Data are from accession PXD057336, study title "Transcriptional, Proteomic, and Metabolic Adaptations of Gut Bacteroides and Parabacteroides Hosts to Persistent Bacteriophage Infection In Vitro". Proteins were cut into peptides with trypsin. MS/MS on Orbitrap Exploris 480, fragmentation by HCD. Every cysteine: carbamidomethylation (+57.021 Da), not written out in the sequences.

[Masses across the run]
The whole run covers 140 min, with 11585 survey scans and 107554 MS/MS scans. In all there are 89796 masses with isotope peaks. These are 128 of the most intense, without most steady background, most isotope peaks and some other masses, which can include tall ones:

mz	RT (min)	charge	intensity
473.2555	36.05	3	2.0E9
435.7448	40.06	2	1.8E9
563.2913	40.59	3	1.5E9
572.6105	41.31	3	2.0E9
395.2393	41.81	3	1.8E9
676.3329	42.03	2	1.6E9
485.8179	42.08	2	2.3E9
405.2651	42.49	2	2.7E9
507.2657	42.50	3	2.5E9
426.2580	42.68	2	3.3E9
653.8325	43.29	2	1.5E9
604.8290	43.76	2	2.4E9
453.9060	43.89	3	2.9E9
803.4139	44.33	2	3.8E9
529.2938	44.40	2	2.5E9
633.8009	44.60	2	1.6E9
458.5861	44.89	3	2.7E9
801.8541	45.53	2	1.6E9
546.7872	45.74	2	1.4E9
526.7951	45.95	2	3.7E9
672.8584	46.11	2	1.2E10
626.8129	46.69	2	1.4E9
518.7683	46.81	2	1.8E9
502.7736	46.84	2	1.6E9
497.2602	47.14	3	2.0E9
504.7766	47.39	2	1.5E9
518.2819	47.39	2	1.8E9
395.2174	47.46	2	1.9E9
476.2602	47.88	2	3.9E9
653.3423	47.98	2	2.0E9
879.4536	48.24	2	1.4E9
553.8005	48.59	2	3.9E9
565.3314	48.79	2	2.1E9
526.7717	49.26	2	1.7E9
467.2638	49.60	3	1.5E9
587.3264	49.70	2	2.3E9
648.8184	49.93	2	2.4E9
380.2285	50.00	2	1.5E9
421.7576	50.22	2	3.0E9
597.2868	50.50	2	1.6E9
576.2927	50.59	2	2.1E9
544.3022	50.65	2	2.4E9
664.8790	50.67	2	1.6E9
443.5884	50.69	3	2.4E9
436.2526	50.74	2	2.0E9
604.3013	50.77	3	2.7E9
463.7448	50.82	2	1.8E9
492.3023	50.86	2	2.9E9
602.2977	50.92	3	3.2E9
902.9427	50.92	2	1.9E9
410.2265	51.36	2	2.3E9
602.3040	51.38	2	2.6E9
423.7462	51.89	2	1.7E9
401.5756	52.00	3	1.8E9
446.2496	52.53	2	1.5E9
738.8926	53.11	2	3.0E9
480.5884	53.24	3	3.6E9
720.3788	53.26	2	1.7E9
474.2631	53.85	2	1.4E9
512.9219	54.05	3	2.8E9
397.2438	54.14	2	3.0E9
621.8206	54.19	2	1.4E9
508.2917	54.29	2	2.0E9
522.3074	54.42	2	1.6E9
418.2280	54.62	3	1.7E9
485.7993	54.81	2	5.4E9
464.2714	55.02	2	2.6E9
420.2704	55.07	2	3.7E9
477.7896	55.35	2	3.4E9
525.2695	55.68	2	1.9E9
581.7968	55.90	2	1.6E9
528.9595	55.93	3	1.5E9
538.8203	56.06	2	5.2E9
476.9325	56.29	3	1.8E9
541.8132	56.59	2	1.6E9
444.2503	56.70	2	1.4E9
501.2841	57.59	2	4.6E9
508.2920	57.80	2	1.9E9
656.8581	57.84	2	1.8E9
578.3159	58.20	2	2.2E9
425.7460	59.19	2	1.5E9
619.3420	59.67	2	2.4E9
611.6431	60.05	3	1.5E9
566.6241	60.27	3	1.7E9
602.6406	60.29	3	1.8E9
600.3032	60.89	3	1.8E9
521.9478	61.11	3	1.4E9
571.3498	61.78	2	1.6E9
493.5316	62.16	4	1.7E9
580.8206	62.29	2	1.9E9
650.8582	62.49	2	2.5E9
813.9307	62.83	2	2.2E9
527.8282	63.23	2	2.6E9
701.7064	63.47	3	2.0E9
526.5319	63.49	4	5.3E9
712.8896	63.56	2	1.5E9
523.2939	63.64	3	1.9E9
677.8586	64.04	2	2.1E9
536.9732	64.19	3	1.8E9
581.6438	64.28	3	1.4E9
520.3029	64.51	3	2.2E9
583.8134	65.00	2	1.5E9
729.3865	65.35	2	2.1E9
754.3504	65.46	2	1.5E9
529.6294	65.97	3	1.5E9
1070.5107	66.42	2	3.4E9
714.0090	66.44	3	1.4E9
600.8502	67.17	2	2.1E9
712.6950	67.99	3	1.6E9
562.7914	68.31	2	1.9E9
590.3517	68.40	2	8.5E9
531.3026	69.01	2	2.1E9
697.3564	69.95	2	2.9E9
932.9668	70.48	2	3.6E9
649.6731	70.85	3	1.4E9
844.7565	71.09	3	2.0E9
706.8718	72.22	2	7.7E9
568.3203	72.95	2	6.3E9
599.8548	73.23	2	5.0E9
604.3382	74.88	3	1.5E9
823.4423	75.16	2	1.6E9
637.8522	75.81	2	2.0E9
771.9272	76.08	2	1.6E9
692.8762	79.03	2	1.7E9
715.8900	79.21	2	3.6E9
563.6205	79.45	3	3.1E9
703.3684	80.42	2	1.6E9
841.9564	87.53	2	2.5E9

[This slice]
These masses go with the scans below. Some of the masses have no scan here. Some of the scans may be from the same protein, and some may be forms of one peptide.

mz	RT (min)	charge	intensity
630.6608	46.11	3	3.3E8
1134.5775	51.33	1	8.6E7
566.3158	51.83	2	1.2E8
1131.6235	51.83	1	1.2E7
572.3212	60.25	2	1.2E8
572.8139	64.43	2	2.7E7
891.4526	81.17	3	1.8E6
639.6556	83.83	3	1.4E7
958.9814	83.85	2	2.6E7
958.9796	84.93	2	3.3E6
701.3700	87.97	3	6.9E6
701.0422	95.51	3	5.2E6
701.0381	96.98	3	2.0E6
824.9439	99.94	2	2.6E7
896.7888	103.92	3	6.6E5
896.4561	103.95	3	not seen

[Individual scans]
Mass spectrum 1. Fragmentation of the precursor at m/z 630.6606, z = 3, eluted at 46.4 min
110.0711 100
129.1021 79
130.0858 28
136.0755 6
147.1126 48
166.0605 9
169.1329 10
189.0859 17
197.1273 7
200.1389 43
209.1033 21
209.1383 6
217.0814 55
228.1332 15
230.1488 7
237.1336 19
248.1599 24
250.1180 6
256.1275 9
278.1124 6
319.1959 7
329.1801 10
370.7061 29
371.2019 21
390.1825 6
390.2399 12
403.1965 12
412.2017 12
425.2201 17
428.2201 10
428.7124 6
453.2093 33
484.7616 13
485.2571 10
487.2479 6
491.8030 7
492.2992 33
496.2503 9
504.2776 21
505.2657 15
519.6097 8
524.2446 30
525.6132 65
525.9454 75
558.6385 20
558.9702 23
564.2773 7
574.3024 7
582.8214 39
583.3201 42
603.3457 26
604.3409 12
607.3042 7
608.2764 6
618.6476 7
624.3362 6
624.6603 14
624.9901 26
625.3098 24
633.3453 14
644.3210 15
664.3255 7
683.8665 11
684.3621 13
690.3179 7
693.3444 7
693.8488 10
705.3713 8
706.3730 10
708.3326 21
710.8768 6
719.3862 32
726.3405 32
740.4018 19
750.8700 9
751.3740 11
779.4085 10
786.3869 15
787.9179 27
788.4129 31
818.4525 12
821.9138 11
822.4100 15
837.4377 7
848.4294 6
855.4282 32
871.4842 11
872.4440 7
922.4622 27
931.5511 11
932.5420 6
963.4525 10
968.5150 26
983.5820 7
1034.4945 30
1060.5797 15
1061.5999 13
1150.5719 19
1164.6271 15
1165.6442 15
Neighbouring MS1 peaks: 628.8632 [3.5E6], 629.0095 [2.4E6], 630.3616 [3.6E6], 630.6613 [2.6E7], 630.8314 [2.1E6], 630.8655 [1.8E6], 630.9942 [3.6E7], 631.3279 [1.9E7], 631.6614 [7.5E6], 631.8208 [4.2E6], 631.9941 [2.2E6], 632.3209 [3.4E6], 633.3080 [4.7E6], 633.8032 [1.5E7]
Proposed peptide: SEVHATTPVLDHVNAATK, 99%
Labelled peaks:
mz,ion
110.0711,imm H
129.1021,y1-H2O
130.0858,y1-NH3
147.1126,y1
169.1329,internal PV-CO
189.0859,a2
197.1273,internal PV
209.1033,internal HA
209.1383,internal VH-CO
217.0814,b2
230.1488,y2-H2O
237.1336,internal VH
248.1599,y2
319.1959,y3
370.7061,y7 2+
403.1965,b8-H2O 2+
412.2017,b8 2+
428.2201,y8 2+
453.2093,b4
484.7616,y9 2+
487.2479,y5-NH3
496.2503,a5
504.2776,y5
524.2446,b5
525.6132,y15 3+
525.9454,y15 3+ 13C
558.6385,y16 3+
558.9702,y16 3+ 13C
574.3024,y11-NH3 2+
582.8214,y11 2+
583.3201,y11 2+ 13C
603.3457,y6
624.3362,y12-H2O 2+
624.6603,parent-H2O 3+
624.9901,parent-NH3 3+
633.3453,y12 2+
644.3210,b12 2+
683.8665,y13 2+
684.3621,y13 2+ 13C
693.8488,b13 2+
708.3326,b7-H2O
710.8768,y14-NH3 2+
719.3862,y14 2+
726.3405,b7
740.4018,y7
750.8700,b14 2+
751.3740,b14 2+ 13C
779.4085,y15-NH3 2+
786.3869,b15 2+
787.9179,y15 2+
788.4129,y15 2+ 13C
821.9138,b16 2+
822.4100,b16 2+ 13C
855.4282,y8
872.4440,b17 2+
922.4622,b9
968.5150,y9
1150.5719,b11
1164.6271,y11

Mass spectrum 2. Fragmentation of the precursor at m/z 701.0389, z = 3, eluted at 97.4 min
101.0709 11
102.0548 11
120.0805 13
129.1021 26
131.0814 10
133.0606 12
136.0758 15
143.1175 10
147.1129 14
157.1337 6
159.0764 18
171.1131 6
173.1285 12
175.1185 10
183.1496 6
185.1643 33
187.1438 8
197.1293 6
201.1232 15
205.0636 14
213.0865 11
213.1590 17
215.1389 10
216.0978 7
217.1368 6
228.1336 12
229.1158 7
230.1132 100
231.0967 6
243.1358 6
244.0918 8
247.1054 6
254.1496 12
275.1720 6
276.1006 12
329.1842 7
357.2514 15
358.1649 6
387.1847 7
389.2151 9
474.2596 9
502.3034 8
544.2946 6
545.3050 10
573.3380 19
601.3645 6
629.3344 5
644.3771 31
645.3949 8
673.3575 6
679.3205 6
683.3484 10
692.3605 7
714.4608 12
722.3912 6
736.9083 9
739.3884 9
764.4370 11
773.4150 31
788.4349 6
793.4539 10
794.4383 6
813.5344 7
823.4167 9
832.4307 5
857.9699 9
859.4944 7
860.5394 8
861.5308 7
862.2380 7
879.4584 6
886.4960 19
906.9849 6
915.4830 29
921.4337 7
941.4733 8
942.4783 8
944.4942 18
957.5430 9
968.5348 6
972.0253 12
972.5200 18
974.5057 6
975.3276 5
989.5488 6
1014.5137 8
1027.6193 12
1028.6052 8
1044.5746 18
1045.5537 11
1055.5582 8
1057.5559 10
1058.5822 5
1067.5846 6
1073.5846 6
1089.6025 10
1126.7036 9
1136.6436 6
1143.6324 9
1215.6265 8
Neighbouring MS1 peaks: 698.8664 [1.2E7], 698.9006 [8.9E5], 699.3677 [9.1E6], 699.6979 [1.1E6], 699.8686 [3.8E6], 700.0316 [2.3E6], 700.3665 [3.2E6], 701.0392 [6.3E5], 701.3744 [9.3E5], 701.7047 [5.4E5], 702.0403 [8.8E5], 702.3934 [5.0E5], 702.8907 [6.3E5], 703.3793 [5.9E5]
Proposed peptide: ASLDELNSKVSALEAAINGAK, 99%
Labelled peaks:
mz,ion
102.0548,imm E
129.1021,y1-H2O
131.0814,a2
147.1129,y1
159.0764,b2
201.1232,y2-NH3
243.1358,y5-NH3 2+
254.1496,b3-H2O
275.1720,y3
387.1847,b4
389.2151,y4
502.3034,y5
573.3380,y6
644.3771,y7
736.9083,y15 2+
773.4150,y8
793.4539,y16 2+
857.9699,y17 2+
886.4960,y9
906.9849,y18-NH3 2+
915.4830,y18 2+
941.4733,b9-NH3
942.4783,b19 2+
957.5430,y10
972.0253,y19 2+
972.5200,y19 2+ 13C
1044.5746,y11
1057.5559,b10
1143.6324,y12
1215.6265,b12
Likely interfering peptide: M[Oxidation]GAVDVVPFIPIK, 2+, precursor 701.39. Ions: b2 205.0636, b3 276.1006, y3 357.2514, y6 714.4608, y9 1027.6193

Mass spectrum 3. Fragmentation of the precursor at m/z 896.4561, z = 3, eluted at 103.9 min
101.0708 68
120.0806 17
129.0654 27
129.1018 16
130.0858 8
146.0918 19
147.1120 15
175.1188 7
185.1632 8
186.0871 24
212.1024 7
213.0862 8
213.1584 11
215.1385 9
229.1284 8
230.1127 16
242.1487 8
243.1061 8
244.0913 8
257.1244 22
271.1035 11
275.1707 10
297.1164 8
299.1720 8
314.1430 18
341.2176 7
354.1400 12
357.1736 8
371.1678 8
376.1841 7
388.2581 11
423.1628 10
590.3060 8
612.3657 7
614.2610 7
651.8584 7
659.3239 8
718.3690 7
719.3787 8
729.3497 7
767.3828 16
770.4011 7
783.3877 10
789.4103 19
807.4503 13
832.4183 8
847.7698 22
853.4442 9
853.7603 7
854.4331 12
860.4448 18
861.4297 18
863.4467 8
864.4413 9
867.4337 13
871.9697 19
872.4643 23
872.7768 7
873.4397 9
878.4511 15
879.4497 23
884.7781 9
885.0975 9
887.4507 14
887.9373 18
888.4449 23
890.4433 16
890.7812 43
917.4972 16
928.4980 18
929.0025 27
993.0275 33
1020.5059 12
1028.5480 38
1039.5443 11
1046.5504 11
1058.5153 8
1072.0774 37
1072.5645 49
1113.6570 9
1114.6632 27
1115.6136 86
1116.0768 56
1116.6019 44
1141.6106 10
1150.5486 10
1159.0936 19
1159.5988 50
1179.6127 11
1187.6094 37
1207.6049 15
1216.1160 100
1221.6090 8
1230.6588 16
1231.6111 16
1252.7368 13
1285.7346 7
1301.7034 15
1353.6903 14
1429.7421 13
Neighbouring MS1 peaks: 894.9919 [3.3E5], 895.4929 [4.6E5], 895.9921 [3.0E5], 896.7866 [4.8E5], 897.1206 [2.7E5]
Proposed peptide: AGQGGSSSAEIEALQAALEKAQSDLQK, 99%
Labelled peaks:
mz,ion
101.0708,a2
129.0654,b2
129.1018,y1-H2O
130.0858,y1-NH3
147.1120,y1
186.0871,internal GQ
229.1284,a3
242.1487,internal LQ
243.1061,internal GQG
257.1244,b3
275.1707,y2
297.1164,b4-NH3
314.1430,b4
354.1400,b5-NH3
357.1736,internal DLQ
371.1678,b5
388.2581,y3
590.3060,y5
614.2610,b8-H2O
718.3690,y6
789.4103,y7
807.4503,y15 2+
853.7603,y25 3+
863.4467,y16-NH3 2+
871.9697,y16 2+
872.4643,y16 2+ 13C
872.7768,y26 3+
890.4433,parent-H2O 3+
890.7812,parent-NH3 3+
917.4972,y8
928.4980,y17 2+
929.0025,y17 2+ 13C
993.0275,y18 2+
1028.5480,y19 2+
1046.5504,y9
1072.0774,y20 2+
1141.6106,y10-H2O
1150.5486,b24 2+
1159.0936,y22 2+
1159.5988,y22 2+ 13C
1187.6094,y23 2+
1207.6049,y24-NH3 2+
1216.1160,y24 2+
1230.6588,y11
1301.7034,y12
1429.7421,y13

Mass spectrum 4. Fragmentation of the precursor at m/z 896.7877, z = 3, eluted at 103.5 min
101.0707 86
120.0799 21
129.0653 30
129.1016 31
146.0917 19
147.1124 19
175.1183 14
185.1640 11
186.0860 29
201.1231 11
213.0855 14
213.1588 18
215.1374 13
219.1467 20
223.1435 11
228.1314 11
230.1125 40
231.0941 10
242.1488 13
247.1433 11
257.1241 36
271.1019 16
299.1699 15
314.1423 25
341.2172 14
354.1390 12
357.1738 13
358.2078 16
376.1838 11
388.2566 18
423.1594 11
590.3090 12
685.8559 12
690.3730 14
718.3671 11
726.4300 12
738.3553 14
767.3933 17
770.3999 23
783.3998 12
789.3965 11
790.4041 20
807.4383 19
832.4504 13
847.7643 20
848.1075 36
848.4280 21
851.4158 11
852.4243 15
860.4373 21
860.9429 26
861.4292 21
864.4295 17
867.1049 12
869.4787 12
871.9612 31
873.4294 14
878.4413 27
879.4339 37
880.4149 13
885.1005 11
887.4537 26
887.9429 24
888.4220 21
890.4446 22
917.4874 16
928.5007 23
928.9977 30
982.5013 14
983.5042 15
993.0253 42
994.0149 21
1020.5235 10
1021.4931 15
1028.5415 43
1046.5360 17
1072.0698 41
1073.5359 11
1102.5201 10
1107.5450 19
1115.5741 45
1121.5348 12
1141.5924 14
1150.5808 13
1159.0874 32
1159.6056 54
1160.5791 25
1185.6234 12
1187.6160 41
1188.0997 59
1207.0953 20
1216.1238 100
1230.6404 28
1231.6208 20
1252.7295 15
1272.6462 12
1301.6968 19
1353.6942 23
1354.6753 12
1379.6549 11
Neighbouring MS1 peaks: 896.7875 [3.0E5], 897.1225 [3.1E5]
Proposed peptide: AGQGGSSSAEIEALQAALEKAQSDLQK picked at isotope +1, 99%
Labelled peaks:
mz,ion
101.0707,a2
129.0653,b2
129.1016,y1-H2O
147.1124,y1
257.1241,b3
314.1423,b4
354.1390,b5-NH3
357.1738,internal DLQ
388.2566,y3
590.3090,y5
718.3671,y6
789.3965,y7
790.4041,y7 13C
807.4383,y15 2+
871.9612,y16 2+
890.4446,parent-H2O 3+
917.4874,y8
928.5007,y17 2+
928.9977,y17 2+ 13C
993.0253,y18 2+
1028.5415,y19 2+
1046.5360,y9
1072.0698,y20 2+
1115.5741,y21 2+
1141.5924,y10-H2O
1150.5808,y22-NH3 2+
1159.0874,y22 2+
1159.6056,y10
1187.6160,y23 2+
1207.0953,b25 2+
1216.1238,y24 2+
1230.6404,y11
1301.6968,y12

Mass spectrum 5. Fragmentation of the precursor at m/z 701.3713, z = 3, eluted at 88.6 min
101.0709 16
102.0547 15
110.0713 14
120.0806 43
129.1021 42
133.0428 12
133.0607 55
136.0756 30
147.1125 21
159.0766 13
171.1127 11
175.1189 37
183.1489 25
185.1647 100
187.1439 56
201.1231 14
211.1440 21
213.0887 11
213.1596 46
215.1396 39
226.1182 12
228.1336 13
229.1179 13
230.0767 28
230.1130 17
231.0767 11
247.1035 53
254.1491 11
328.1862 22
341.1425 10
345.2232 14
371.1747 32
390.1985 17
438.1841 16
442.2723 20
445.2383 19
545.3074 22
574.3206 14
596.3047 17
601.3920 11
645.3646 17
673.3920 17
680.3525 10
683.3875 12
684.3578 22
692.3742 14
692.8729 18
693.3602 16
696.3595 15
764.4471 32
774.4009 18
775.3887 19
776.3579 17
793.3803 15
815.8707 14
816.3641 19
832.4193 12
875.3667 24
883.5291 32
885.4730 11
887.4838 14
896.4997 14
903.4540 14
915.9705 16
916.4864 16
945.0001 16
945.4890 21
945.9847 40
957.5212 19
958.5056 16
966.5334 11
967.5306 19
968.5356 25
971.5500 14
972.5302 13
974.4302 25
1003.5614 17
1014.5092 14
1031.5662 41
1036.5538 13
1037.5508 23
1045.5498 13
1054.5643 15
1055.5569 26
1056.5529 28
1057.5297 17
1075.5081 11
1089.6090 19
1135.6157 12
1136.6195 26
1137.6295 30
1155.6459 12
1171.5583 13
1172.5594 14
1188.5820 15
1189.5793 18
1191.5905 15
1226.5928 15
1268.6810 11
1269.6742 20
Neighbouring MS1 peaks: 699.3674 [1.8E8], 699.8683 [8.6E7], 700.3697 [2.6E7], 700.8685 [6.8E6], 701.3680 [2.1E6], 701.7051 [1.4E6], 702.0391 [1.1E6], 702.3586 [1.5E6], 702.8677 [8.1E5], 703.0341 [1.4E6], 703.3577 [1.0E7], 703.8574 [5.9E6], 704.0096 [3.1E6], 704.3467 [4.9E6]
Against scan 2, this peptide measures about 1.00 Da heavier. Recurring here: scan 2's b2 and y1. Shifted by that mass, divided by the ion's charge: scan 2's y7 to 645.3646, y8 to 774.4009, y9 to 887.4838, y11 to 1045.5498, y18 2+ to 915.9705.
Proposed peptide: ASLDELNSKVSALEAAIN[Deamidated]GAK, 85%; or other, 15%
Labelled peaks:
mz,ion
102.0547,imm E
129.1021,y1-H2O
147.1125,y1
159.0766,b2
201.1231,y2-NH3
254.1491,b3-H2O
390.1985,y4
574.3206,y6
645.3646,y7
774.4009,y8
887.4838,y9
915.9705,y18 2+
958.5056,y10
972.5302,y19 2+
1045.5498,y11

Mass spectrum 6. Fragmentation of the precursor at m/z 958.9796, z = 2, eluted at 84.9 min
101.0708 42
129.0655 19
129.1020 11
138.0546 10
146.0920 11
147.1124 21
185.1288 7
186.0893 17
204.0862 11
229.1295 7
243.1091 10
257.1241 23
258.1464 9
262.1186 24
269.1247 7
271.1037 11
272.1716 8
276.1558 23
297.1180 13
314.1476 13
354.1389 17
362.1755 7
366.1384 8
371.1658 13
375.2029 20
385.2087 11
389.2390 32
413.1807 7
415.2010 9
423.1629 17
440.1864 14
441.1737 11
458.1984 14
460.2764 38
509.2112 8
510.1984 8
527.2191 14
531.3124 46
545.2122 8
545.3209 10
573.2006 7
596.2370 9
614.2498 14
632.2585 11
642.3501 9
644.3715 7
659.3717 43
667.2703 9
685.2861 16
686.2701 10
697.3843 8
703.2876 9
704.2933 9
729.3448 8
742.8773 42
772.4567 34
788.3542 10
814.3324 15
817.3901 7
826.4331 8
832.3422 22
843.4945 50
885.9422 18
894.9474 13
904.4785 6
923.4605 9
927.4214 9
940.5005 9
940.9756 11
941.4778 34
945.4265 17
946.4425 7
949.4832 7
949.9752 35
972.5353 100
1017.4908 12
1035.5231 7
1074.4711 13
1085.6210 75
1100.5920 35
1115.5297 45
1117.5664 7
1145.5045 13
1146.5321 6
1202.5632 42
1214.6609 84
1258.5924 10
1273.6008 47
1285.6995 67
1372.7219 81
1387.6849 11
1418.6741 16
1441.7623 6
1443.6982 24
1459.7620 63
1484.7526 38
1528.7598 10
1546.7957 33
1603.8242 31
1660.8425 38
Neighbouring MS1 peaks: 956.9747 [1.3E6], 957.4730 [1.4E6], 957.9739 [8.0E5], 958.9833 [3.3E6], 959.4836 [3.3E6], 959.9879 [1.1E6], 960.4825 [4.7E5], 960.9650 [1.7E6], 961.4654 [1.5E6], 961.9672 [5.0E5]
Compared with scan 3, this peptide measures about 770.40 Da lighter. Recurring here: scan 3's b2, b3, b4, b5 and y1. Moved by the same mass: scan 3's y9 to 276.1558 (y2 here), y12 to 531.3124 (y5 here).
Proposed peptide: AGQGGSSSAEIEALQAALEK, 99%
Labelled peaks:
mz,ion
101.0708,a2
129.0655,b2
129.1020,y1-H2O
147.1124,y1
185.1288,internal AL
229.1295,a3
243.1091,internal GQG
257.1241,b3
258.1464,y2-H2O
276.1558,y2
297.1180,b4-NH3
314.1476,b4
354.1389,b5-NH3
371.1658,b5
385.2087,internal AALE
389.2390,y3
440.1864,b6-H2O
441.1737,b6-NH3
458.1984,b6
460.2764,y4
527.2191,b7-H2O
531.3124,y5
614.2498,b8-H2O
632.2585,b8
642.3501,y6-NH3
659.3717,y6
685.2861,b9-H2O
686.2701,b9-NH3
772.4567,y7
814.3324,b10-H2O
832.3422,b10
843.4945,y8
885.9422,y18-H2O 2+
894.9474,y18 2+
923.4605,y19 2+
927.4214,b11-H2O
945.4265,b11
949.9752,parent-H2O 2+
972.5353,y9
1074.4711,b12
1085.6210,y10
1145.5045,b13
1214.6609,y11
1258.5924,b14
1285.6995,y12
1372.7219,y13
1441.7623,y14-H2O
1459.7620,y14
1546.7957,y15
1603.8242,y16
1660.8425,y17

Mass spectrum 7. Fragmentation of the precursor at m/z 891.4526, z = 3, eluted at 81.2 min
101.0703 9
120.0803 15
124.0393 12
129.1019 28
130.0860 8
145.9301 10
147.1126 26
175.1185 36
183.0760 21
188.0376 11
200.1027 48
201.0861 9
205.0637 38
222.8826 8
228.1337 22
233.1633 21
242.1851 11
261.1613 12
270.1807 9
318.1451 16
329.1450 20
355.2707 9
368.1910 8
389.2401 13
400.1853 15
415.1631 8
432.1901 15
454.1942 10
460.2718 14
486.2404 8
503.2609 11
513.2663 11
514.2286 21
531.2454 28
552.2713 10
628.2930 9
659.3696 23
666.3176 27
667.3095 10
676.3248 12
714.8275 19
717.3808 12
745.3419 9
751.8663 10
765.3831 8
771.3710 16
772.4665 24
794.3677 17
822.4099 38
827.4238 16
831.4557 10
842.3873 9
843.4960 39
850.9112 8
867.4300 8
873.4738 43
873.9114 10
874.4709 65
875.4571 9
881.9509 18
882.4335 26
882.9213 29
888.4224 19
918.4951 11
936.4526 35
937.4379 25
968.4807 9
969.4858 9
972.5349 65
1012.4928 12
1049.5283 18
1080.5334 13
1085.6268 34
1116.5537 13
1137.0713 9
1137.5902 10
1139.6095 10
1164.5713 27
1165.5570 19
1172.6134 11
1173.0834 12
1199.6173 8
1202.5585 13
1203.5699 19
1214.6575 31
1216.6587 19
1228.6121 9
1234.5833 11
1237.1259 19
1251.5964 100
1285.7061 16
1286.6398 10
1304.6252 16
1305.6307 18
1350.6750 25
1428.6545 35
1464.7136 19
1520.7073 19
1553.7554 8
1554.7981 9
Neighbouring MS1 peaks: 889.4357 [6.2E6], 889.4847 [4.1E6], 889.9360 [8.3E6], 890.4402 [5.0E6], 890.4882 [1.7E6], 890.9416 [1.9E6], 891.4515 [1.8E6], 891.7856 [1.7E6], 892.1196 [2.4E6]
Relative to scan 6, the neutral mass is about 755.39 Da heavier. Shared peaks include scan 6's y4, y6, y7, y8, y9, y10, y11 and y12. Shifted by that mass: scan 6's b3 to 1012.4928 (b10 here).
Proposed peptide: AQEALDKAGQGGSSSAEIEALQAALEK, 99%
Labelled peaks:
mz,ion
101.0703,imm Q
129.1019,y1-H2O
130.0860,y1-NH3
147.1126,y1
183.0760,b2-NH3
200.1027,b2
329.1450,b3
389.2401,y3
400.1853,b4
460.2718,y4
513.2663,b5
628.2930,b6
659.3696,y6
765.3831,y15-NH3 2+
772.4665,y7
794.3677,b17 2+
822.4099,y17-NH3 2+
827.4238,b8
842.3873,b18-NH3 2+
843.4960,y8
850.9112,b18 2+
867.4300,b9-NH3
972.5349,y9
1012.4928,b10
1080.5334,y22 2+
1085.6268,y10
1137.0713,y23 2+
1172.6134,y24 2+
1214.6575,y11
1228.6121,y25-NH3 2+
1237.1259,y25 2+
1285.7061,y12

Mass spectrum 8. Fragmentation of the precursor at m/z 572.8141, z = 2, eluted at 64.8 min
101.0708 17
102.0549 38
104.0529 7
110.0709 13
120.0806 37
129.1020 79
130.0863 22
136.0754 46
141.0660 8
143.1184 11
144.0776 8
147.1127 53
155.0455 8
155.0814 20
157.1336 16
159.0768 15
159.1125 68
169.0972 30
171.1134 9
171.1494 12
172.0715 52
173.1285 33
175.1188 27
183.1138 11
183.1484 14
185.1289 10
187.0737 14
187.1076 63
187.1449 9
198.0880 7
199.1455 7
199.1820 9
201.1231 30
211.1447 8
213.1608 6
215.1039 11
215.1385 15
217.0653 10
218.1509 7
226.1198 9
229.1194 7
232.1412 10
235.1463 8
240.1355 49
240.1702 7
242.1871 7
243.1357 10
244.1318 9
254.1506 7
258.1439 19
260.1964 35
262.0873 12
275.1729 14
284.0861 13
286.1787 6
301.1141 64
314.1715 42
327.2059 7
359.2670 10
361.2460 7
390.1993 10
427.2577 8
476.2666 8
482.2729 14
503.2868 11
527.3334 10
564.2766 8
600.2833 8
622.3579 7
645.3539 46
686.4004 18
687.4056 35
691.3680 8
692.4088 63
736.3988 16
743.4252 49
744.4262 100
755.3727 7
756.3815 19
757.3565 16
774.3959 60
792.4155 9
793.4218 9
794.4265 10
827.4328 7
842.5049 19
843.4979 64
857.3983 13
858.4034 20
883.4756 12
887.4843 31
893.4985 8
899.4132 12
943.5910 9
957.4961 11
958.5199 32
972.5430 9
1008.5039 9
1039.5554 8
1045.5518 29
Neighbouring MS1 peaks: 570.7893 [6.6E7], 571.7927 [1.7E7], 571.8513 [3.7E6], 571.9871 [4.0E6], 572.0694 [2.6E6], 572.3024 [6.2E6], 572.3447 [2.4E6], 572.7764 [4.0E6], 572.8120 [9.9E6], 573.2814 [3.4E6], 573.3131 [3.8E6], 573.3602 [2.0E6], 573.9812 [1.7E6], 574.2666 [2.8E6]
Against scan 5, the neutral mass is about 957.48 Da lighter. The peaks in common include scan 5's y1, y4, y7, y8, y9, y10 and y11.
Proposed peptide: VSALEAAIN[Deamidated]GAK, 99%
Labelled peaks:
mz,ion
102.0549,imm E
129.1020,y1-H2O
130.0863,y1-NH3
147.1127,y1
159.1125,a2
169.0972,b2-H2O
187.1076,b2
201.1231,y2-NH3
218.1509,y2
240.1355,b3-H2O
258.1439,b3
275.1729,y3
314.1715,internal ALE
390.1993,y4
503.2868,y5
645.3539,y7
756.3815,y8-H2O
774.3959,y8
887.4843,y9
958.5199,y10
1045.5518,y11

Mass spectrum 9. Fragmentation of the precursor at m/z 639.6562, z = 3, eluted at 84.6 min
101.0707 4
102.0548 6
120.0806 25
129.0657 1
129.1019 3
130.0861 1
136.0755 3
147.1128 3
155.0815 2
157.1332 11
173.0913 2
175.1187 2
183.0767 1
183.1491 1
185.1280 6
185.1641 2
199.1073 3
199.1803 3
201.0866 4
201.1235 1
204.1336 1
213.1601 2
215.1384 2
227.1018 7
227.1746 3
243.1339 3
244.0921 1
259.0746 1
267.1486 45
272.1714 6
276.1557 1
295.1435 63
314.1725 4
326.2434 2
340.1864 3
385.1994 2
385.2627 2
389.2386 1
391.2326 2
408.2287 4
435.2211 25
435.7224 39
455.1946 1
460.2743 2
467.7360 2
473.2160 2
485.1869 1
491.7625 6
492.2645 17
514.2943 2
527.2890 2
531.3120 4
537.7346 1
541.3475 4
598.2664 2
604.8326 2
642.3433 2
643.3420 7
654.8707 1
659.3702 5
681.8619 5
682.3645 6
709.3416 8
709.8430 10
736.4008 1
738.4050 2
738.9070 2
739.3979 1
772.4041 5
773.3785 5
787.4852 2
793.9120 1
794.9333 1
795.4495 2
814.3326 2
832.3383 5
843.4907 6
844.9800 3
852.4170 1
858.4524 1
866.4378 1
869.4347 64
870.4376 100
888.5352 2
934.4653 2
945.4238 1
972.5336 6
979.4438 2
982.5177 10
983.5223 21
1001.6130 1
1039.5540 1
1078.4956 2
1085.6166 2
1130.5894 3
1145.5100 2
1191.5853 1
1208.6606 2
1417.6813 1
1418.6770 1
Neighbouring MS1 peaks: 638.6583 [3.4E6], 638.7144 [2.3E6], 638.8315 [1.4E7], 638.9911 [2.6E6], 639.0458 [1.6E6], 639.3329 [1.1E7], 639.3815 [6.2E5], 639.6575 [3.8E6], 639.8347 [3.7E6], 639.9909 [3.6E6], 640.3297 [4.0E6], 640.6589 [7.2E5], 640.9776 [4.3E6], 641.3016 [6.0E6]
Same neutral mass as scan 6, at another charge and at about the same time. The peaks in common include scan 6's y2, y3, y4, y5, y6, y8, y9 and y10.
Proposed peptide: AGQGGSSSAEIEALQAALEK, 90%
Labelled peaks:
mz,ion
101.0707,a2
102.0548,imm E
129.0657,b2
129.1019,y1-H2O
130.0861,y1-NH3
147.1128,y1
276.1557,y2
389.2386,y3
460.2743,y4
531.3120,y5
642.3433,y6-NH3
659.3702,y6
814.3326,b10-H2O
832.3383,b10
843.4907,y8
945.4238,b11
972.5336,y9
1085.6166,y10
1145.5100,b13
Likely interfering peptide: FFLPEEEIPR, 2+, precursor 638.83. Ions: y1 175.1187, y2 272.1714, b2 295.1435, b3 408.2287, y4 514.2943, y5 643.3420, y7 869.4347, y8 982.5177

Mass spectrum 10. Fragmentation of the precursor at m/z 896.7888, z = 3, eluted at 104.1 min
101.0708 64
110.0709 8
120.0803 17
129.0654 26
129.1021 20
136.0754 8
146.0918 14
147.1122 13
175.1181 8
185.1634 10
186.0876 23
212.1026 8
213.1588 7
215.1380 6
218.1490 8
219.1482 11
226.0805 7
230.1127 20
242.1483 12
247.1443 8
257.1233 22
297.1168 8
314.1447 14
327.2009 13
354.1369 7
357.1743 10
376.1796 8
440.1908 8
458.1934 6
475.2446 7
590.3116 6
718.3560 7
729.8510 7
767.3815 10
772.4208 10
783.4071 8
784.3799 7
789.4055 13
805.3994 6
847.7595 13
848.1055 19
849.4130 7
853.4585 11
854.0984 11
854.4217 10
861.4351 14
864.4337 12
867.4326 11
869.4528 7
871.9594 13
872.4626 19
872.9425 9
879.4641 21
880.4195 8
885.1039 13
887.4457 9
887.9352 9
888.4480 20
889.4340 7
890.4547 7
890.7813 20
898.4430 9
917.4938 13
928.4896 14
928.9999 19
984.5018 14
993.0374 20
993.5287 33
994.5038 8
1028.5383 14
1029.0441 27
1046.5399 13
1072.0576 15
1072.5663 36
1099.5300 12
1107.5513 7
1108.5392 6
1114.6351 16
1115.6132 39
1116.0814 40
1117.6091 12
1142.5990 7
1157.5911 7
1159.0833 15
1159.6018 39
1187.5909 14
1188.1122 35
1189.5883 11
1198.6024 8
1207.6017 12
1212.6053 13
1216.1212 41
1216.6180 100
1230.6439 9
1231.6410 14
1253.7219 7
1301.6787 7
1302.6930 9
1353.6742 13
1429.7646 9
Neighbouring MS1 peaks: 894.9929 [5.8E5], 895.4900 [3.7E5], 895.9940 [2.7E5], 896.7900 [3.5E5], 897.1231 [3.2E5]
Proposed peptide: no reliable match

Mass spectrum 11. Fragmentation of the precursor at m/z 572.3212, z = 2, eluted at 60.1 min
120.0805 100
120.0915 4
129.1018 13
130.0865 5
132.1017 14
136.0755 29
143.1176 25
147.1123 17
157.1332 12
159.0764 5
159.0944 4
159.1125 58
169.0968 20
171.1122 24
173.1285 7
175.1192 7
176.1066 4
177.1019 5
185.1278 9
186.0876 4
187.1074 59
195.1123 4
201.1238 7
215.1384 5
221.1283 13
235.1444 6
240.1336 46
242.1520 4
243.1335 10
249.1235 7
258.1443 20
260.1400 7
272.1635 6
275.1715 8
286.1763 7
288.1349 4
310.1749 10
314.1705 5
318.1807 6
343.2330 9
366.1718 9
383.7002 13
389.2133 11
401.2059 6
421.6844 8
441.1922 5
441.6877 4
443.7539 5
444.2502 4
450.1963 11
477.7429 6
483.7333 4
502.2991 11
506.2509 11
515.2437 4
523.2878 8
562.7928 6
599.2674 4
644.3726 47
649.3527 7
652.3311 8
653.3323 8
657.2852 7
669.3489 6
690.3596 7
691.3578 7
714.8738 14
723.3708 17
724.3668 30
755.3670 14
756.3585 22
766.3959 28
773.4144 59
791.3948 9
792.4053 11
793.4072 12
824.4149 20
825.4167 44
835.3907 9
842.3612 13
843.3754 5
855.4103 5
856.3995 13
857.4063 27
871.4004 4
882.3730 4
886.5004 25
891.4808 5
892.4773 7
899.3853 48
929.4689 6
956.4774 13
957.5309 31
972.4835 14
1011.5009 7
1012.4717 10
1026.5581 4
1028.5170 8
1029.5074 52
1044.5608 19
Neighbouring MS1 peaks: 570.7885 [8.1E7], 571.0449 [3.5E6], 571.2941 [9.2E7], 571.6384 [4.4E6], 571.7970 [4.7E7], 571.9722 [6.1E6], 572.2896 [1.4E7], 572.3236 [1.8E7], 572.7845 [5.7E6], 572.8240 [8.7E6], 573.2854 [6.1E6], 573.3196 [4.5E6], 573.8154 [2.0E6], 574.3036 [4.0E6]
Compared with scan 8, this peptide measures about 0.99 Da lighter. Shared peaks include that scan's b2, b3, y1 and y3. Moved by the same mass: scan 8's y4 to 389.2133, y5 to 502.2991, y7 to 644.3726, y8 to 773.4144, y9 to 886.5004.
Proposed peptide: VSALEAAINGAK, 99%
Labelled peaks:
mz,ion
129.1018,y1-H2O
130.0865,y1-NH3
147.1123,y1
159.1125,a2
169.0968,b2-H2O
187.1074,b2
201.1238,y2-NH3
240.1336,b3-H2O
258.1443,b3
275.1715,y3
314.1705,internal ALE
389.2133,y4
401.2059,internal SALE
443.7539,y9 2+
502.2991,y5
644.3726,y7
773.4144,y8
886.5004,y9
957.5309,y10
1026.5581,y11-H2O
1044.5608,y11
Likely interfering peptide: LGFTAENVYK, 2+, precursor 571.30. Ions: b2 171.1122, y2 310.1749, b3 318.1807, y4 523.2878, y5 652.3311, y6 723.3708, y7 824.4149

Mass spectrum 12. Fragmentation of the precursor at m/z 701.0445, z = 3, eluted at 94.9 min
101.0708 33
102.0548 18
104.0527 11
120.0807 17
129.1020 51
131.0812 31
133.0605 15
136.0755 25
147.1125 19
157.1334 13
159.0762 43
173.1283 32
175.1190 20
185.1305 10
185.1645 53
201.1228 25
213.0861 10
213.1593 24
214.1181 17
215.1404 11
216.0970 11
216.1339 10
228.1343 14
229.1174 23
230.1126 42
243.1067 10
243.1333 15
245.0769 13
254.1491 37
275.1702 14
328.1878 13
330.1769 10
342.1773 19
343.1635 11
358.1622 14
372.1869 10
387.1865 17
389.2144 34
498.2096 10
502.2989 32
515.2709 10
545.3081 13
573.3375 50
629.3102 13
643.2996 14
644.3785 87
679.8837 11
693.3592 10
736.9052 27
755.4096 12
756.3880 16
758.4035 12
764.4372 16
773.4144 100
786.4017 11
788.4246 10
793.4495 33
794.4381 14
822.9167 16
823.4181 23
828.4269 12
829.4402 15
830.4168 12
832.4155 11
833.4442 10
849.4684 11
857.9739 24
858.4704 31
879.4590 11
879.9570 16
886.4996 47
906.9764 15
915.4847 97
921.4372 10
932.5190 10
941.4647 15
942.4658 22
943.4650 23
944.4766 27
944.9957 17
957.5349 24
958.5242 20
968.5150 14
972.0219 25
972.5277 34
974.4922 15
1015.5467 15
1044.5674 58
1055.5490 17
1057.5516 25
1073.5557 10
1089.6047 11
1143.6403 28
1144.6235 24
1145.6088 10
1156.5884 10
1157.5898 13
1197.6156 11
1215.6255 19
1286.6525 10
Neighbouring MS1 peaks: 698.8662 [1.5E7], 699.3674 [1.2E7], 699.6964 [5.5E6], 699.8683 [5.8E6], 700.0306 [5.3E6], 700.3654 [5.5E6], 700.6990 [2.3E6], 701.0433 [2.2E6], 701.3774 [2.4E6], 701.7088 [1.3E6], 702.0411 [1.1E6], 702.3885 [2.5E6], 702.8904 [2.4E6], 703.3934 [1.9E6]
The same precursor as scan 2, but 2 min earlier. The peaks in common include scan 2's y10, y11, y12, y15 2+, y16 2+, y17 2+, y18 2+ and y19 2+.
Proposed peptide: ASLDELNSKVSALEAAINGAK, 99%
Labelled peaks:
mz,ion
102.0548,imm E
129.1020,y1-H2O
131.0812,a2
147.1125,y1
159.0762,b2
201.1228,y2-NH3
215.1404,internal EL-CO
216.1339,internal SK
228.1343,internal LN
229.1174,internal LD
243.1067,internal NGA
243.1333,internal EL
245.0769,internal DE
254.1491,b3-H2O
275.1702,y3
330.1769,internal NSK
358.1622,internal LDE
372.1869,y4-NH3
387.1865,b4
389.2144,y4
502.2989,y5
573.3375,y6
629.3102,b6
644.3785,y7
679.8837,y14 2+
736.9052,y15 2+
755.4096,y8-H2O
756.3880,y8-NH3
773.4144,y8
793.4495,y16 2+
857.9739,y17 2+
858.4704,y17 2+ 13C
886.4996,y9
906.9764,y18-NH3 2+
915.4847,y18 2+
941.4647,b9-NH3
957.5349,y10
972.0219,y19 2+
972.5277,y19 2+ 13C
1015.5467,y20 2+
1044.5674,y11
1057.5516,b10
1143.6403,y12
1197.6156,b12-H2O
1215.6255,b12

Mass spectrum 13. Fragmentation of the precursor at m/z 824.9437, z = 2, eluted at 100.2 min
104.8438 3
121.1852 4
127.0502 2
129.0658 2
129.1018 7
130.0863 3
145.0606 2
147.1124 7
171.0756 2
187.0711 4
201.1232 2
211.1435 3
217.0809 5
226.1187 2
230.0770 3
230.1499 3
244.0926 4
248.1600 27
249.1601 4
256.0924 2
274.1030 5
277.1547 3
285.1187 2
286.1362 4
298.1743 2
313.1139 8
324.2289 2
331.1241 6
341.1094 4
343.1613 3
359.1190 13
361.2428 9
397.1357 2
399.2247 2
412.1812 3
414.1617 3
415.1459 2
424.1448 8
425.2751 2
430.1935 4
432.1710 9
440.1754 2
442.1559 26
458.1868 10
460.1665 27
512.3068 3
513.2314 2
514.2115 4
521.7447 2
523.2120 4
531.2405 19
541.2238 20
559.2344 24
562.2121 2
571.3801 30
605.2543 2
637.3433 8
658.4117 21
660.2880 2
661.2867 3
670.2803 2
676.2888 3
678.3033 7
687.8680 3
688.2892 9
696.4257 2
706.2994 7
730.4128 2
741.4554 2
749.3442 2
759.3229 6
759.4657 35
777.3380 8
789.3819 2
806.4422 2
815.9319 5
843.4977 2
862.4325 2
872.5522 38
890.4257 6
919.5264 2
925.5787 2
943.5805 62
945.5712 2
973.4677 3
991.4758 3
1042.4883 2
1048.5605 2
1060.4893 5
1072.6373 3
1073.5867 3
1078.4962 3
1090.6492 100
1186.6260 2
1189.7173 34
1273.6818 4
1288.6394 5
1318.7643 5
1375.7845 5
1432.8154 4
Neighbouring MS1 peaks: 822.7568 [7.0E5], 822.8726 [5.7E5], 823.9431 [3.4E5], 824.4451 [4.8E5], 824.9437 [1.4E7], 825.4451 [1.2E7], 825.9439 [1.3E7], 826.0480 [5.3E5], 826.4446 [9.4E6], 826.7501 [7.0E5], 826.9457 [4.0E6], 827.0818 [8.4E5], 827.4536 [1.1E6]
Proposed peptide: TDATAAKTKAEEALTK, 90%
Labelled peaks:
mz,ion
129.1018,y1-H2O
130.0863,y1-NH3
147.1124,y1
217.0809,b2
230.1499,y2-H2O
248.1600,y2
361.2428,y3
513.2314,b6-H2O
531.2405,b6
815.9319,parent-H2O 2+
1288.6394,b13
1432.8154,y14

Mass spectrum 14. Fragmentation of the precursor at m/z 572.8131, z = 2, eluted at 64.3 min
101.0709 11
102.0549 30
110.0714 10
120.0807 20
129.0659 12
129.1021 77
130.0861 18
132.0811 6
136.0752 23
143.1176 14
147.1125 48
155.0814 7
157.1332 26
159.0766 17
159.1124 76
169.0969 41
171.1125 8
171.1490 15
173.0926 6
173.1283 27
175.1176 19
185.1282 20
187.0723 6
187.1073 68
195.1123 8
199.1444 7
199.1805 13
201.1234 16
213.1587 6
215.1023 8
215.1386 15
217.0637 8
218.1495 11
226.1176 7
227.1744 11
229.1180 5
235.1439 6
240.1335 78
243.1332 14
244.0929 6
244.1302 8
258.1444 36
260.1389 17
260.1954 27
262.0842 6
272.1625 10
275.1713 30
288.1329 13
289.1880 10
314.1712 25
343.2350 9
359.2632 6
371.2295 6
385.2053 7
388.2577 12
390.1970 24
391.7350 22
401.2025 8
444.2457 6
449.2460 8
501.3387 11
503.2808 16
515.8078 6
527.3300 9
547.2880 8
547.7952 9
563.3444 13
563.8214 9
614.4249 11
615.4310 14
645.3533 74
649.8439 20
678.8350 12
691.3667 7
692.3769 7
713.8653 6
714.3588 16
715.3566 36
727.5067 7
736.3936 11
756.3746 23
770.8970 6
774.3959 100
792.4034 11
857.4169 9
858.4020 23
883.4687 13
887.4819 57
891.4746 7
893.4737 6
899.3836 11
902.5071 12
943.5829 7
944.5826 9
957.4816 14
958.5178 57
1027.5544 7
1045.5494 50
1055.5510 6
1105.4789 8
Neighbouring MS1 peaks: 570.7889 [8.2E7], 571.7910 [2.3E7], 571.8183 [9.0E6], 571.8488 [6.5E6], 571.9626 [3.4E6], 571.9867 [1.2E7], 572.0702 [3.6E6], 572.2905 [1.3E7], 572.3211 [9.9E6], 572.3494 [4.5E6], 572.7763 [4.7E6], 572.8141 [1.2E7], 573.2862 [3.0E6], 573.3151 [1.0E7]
The same precursor as scan 8 and at about the same time. Recurring here: scan 8's y3, y4, y5, y7, y8, y9, y10 and y11.
Proposed peptide: VSALEAAIN[Deamidated]GAK, 99%
Labelled peaks:
mz,ion
101.0709,internal GA-CO
102.0549,imm E
129.0659,internal GA
129.1021,y1-H2O
130.0861,y1-NH3
147.1125,y1
157.1332,internal AL-CO
159.0766,internal SA
159.1124,a2
169.0969,b2-H2O
185.1282,internal AL
187.1073,b2
201.1234,y2-NH3
215.1386,internal LE-CO
218.1495,y2
229.1180,internal IN[Deamidated]
240.1335,b3-H2O
243.1332,internal LE
244.0929,internal N[Deamidated]GA
258.1444,b3
272.1625,internal SAL
275.1713,y3
314.1712,internal ALE
343.2350,a4
371.2295,b4
385.2053,internal ALEA
390.1970,y4
401.2025,internal SALE
444.2457,y9 2+
503.2808,y5
645.3533,y7
774.3959,y8
887.4819,y9
958.5178,y10
1045.5494,y11

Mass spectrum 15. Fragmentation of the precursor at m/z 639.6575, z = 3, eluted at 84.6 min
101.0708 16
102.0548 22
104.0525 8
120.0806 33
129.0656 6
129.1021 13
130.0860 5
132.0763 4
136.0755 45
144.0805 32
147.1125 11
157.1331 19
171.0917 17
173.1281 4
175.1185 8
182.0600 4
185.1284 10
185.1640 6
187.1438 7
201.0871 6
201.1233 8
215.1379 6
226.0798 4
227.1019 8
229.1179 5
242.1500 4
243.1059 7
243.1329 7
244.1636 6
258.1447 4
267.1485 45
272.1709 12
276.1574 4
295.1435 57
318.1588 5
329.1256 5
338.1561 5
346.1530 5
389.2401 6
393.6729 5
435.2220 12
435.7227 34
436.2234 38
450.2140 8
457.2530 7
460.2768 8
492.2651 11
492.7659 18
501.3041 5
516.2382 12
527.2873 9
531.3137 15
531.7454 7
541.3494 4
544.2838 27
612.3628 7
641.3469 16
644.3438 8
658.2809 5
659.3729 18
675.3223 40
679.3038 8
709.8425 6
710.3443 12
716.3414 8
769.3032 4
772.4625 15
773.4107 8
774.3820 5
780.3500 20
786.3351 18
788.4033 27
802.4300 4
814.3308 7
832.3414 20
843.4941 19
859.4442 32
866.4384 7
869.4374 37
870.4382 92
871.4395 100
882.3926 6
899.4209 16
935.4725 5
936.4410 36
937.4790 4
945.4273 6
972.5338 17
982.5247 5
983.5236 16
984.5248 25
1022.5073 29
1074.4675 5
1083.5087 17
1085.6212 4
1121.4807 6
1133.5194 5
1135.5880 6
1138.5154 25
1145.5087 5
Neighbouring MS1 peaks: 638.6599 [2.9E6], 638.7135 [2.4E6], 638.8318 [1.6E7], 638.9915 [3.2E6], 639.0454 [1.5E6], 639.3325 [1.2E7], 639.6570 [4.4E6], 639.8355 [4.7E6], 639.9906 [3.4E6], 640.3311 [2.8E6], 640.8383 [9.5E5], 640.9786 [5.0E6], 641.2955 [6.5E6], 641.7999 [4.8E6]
Same precursor as scan 9 and at about the same time. Recurring here: that scan's y2, y3, y4, y5, y6, y8, y9 and y10.
Proposed peptide: AGQGGSSSAEIEALQAALEK, 90%
Labelled peaks:
mz,ion
101.0708,a2
102.0548,imm E
129.0656,b2
129.1021,y1-H2O
130.0860,y1-NH3
147.1125,y1
258.1447,y2-H2O
276.1574,y2
389.2401,y3
460.2768,y4
531.3137,y5
659.3729,y6
772.4625,y7
814.3308,b10-H2O
832.3414,b10
843.4941,y8
945.4273,b11
972.5338,y9
1074.4675,b12
1085.6212,y10
1145.5087,b13

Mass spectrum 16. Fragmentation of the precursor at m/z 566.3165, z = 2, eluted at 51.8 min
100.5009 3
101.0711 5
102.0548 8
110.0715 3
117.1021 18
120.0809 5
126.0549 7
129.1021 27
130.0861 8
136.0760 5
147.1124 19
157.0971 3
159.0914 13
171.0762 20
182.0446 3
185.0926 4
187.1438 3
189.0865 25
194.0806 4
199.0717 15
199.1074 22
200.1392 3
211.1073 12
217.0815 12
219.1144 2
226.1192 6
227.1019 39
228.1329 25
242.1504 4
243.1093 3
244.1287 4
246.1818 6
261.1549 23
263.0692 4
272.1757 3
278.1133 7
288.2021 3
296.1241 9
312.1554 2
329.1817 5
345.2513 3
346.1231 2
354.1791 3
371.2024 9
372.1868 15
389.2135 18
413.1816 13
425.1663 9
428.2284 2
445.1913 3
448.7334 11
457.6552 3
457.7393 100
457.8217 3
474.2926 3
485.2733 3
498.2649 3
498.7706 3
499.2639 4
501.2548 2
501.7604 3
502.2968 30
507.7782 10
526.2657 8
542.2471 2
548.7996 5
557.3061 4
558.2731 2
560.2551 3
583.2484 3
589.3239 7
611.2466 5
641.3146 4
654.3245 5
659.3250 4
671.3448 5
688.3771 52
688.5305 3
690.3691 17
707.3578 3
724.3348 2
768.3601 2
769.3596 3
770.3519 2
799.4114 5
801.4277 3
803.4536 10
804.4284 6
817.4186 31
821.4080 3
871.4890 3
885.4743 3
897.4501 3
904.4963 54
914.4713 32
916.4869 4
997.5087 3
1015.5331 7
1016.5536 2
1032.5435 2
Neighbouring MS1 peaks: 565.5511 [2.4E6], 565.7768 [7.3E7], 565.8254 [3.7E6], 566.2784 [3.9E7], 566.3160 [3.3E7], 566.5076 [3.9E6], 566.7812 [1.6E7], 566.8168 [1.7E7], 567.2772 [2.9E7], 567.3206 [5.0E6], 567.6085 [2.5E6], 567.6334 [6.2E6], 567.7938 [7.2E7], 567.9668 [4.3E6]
Proposed peptide: VQTLTDEVVK, 99%
Labelled peaks:
mz,ion
101.0711,imm Q
102.0548,imm E
129.1021,y1-H2O
130.0861,y1-NH3
147.1124,y1
200.1392,a2
211.1073,b2-NH3
228.1329,b2
246.1818,y2
312.1554,b3-NH3
329.1817,b3
345.2513,y3
346.1231,internal TDE
445.1913,internal TDEV
474.2926,y4
507.7782,y9-H2O 2+
557.3061,parent-H2O 2+
589.3239,y5
641.3146,b6-NH3
690.3691,y6
769.3596,b7-H2O
770.3519,b7-NH3
803.4536,y7
904.4963,y8
1015.5331,y9-NH3
1032.5435,y9
Likely interfering peptide: ESPEWLQNK, 2+, precursor 565.78. Ions: b2 217.0815, y2 261.1549, y3 389.2135, y4 502.2968, y5 688.3771, y6 817.4186, y7 914.4713

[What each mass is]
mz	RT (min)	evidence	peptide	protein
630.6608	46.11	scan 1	SEVHATTPVLDHVNAATK	Cell surface protein (A0AAQ0LIL2)
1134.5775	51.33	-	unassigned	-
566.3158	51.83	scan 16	VQTLTDEVVK	Cell surface protein (A0AAQ0LIL2)
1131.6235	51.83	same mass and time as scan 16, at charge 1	VQTLTDEVVK	Cell surface protein (A0AAQ0LIL2)
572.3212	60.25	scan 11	VSALEAAINGAK	Cell surface protein (A0AAQ0LIL2)
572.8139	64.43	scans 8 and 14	VSALEAAIN[Deamidated]GAK	Cell surface protein (A0AAQ0LIL2)
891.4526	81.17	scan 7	AQEALDKAGQGGSSSAEIEALQAALEK	Cell surface protein (A0AAQ0LIL2)
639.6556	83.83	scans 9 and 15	AGQGGSSSAEIEALQAALEK	Cell surface protein (A0AAQ0LIL2)
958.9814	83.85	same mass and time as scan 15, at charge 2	AGQGGSSSAEIEALQAALEK	Cell surface protein (A0AAQ0LIL2)
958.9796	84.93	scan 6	AGQGGSSSAEIEALQAALEK	Cell surface protein (A0AAQ0LIL2)
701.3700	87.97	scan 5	ASLDELNSKVSALEAAIN[Deamidated]GAK	Cell surface protein (A0AAQ0LIL2)
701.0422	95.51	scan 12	ASLDELNSKVSALEAAINGAK	Cell surface protein (A0AAQ0LIL2)
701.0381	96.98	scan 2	ASLDELNSKVSALEAAINGAK	Cell surface protein (A0AAQ0LIL2)
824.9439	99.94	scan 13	TDATAAKTKAEEALTK	a variant or close relative of Cell surface protein (A0AAQ0LIL2)
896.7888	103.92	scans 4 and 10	AGQGGSSSAEIEALQAALEKAQSDLQK picked at isotope +1	Cell surface protein (A0AAQ0LIL2)
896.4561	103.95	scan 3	AGQGGSSSAEIEALQAALEKAQSDLQK	Cell surface protein (A0AAQ0LIL2)

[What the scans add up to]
- Scans 1, 2, 3, 4, 5, 6, 7, 8, 9, 11, 12, 13, 14, 15 and 16: 8 peptides of Cell surface protein (DWX27_23740, A0AAQ0LIL2, Bacteroides intestinalis) or of its close relatives.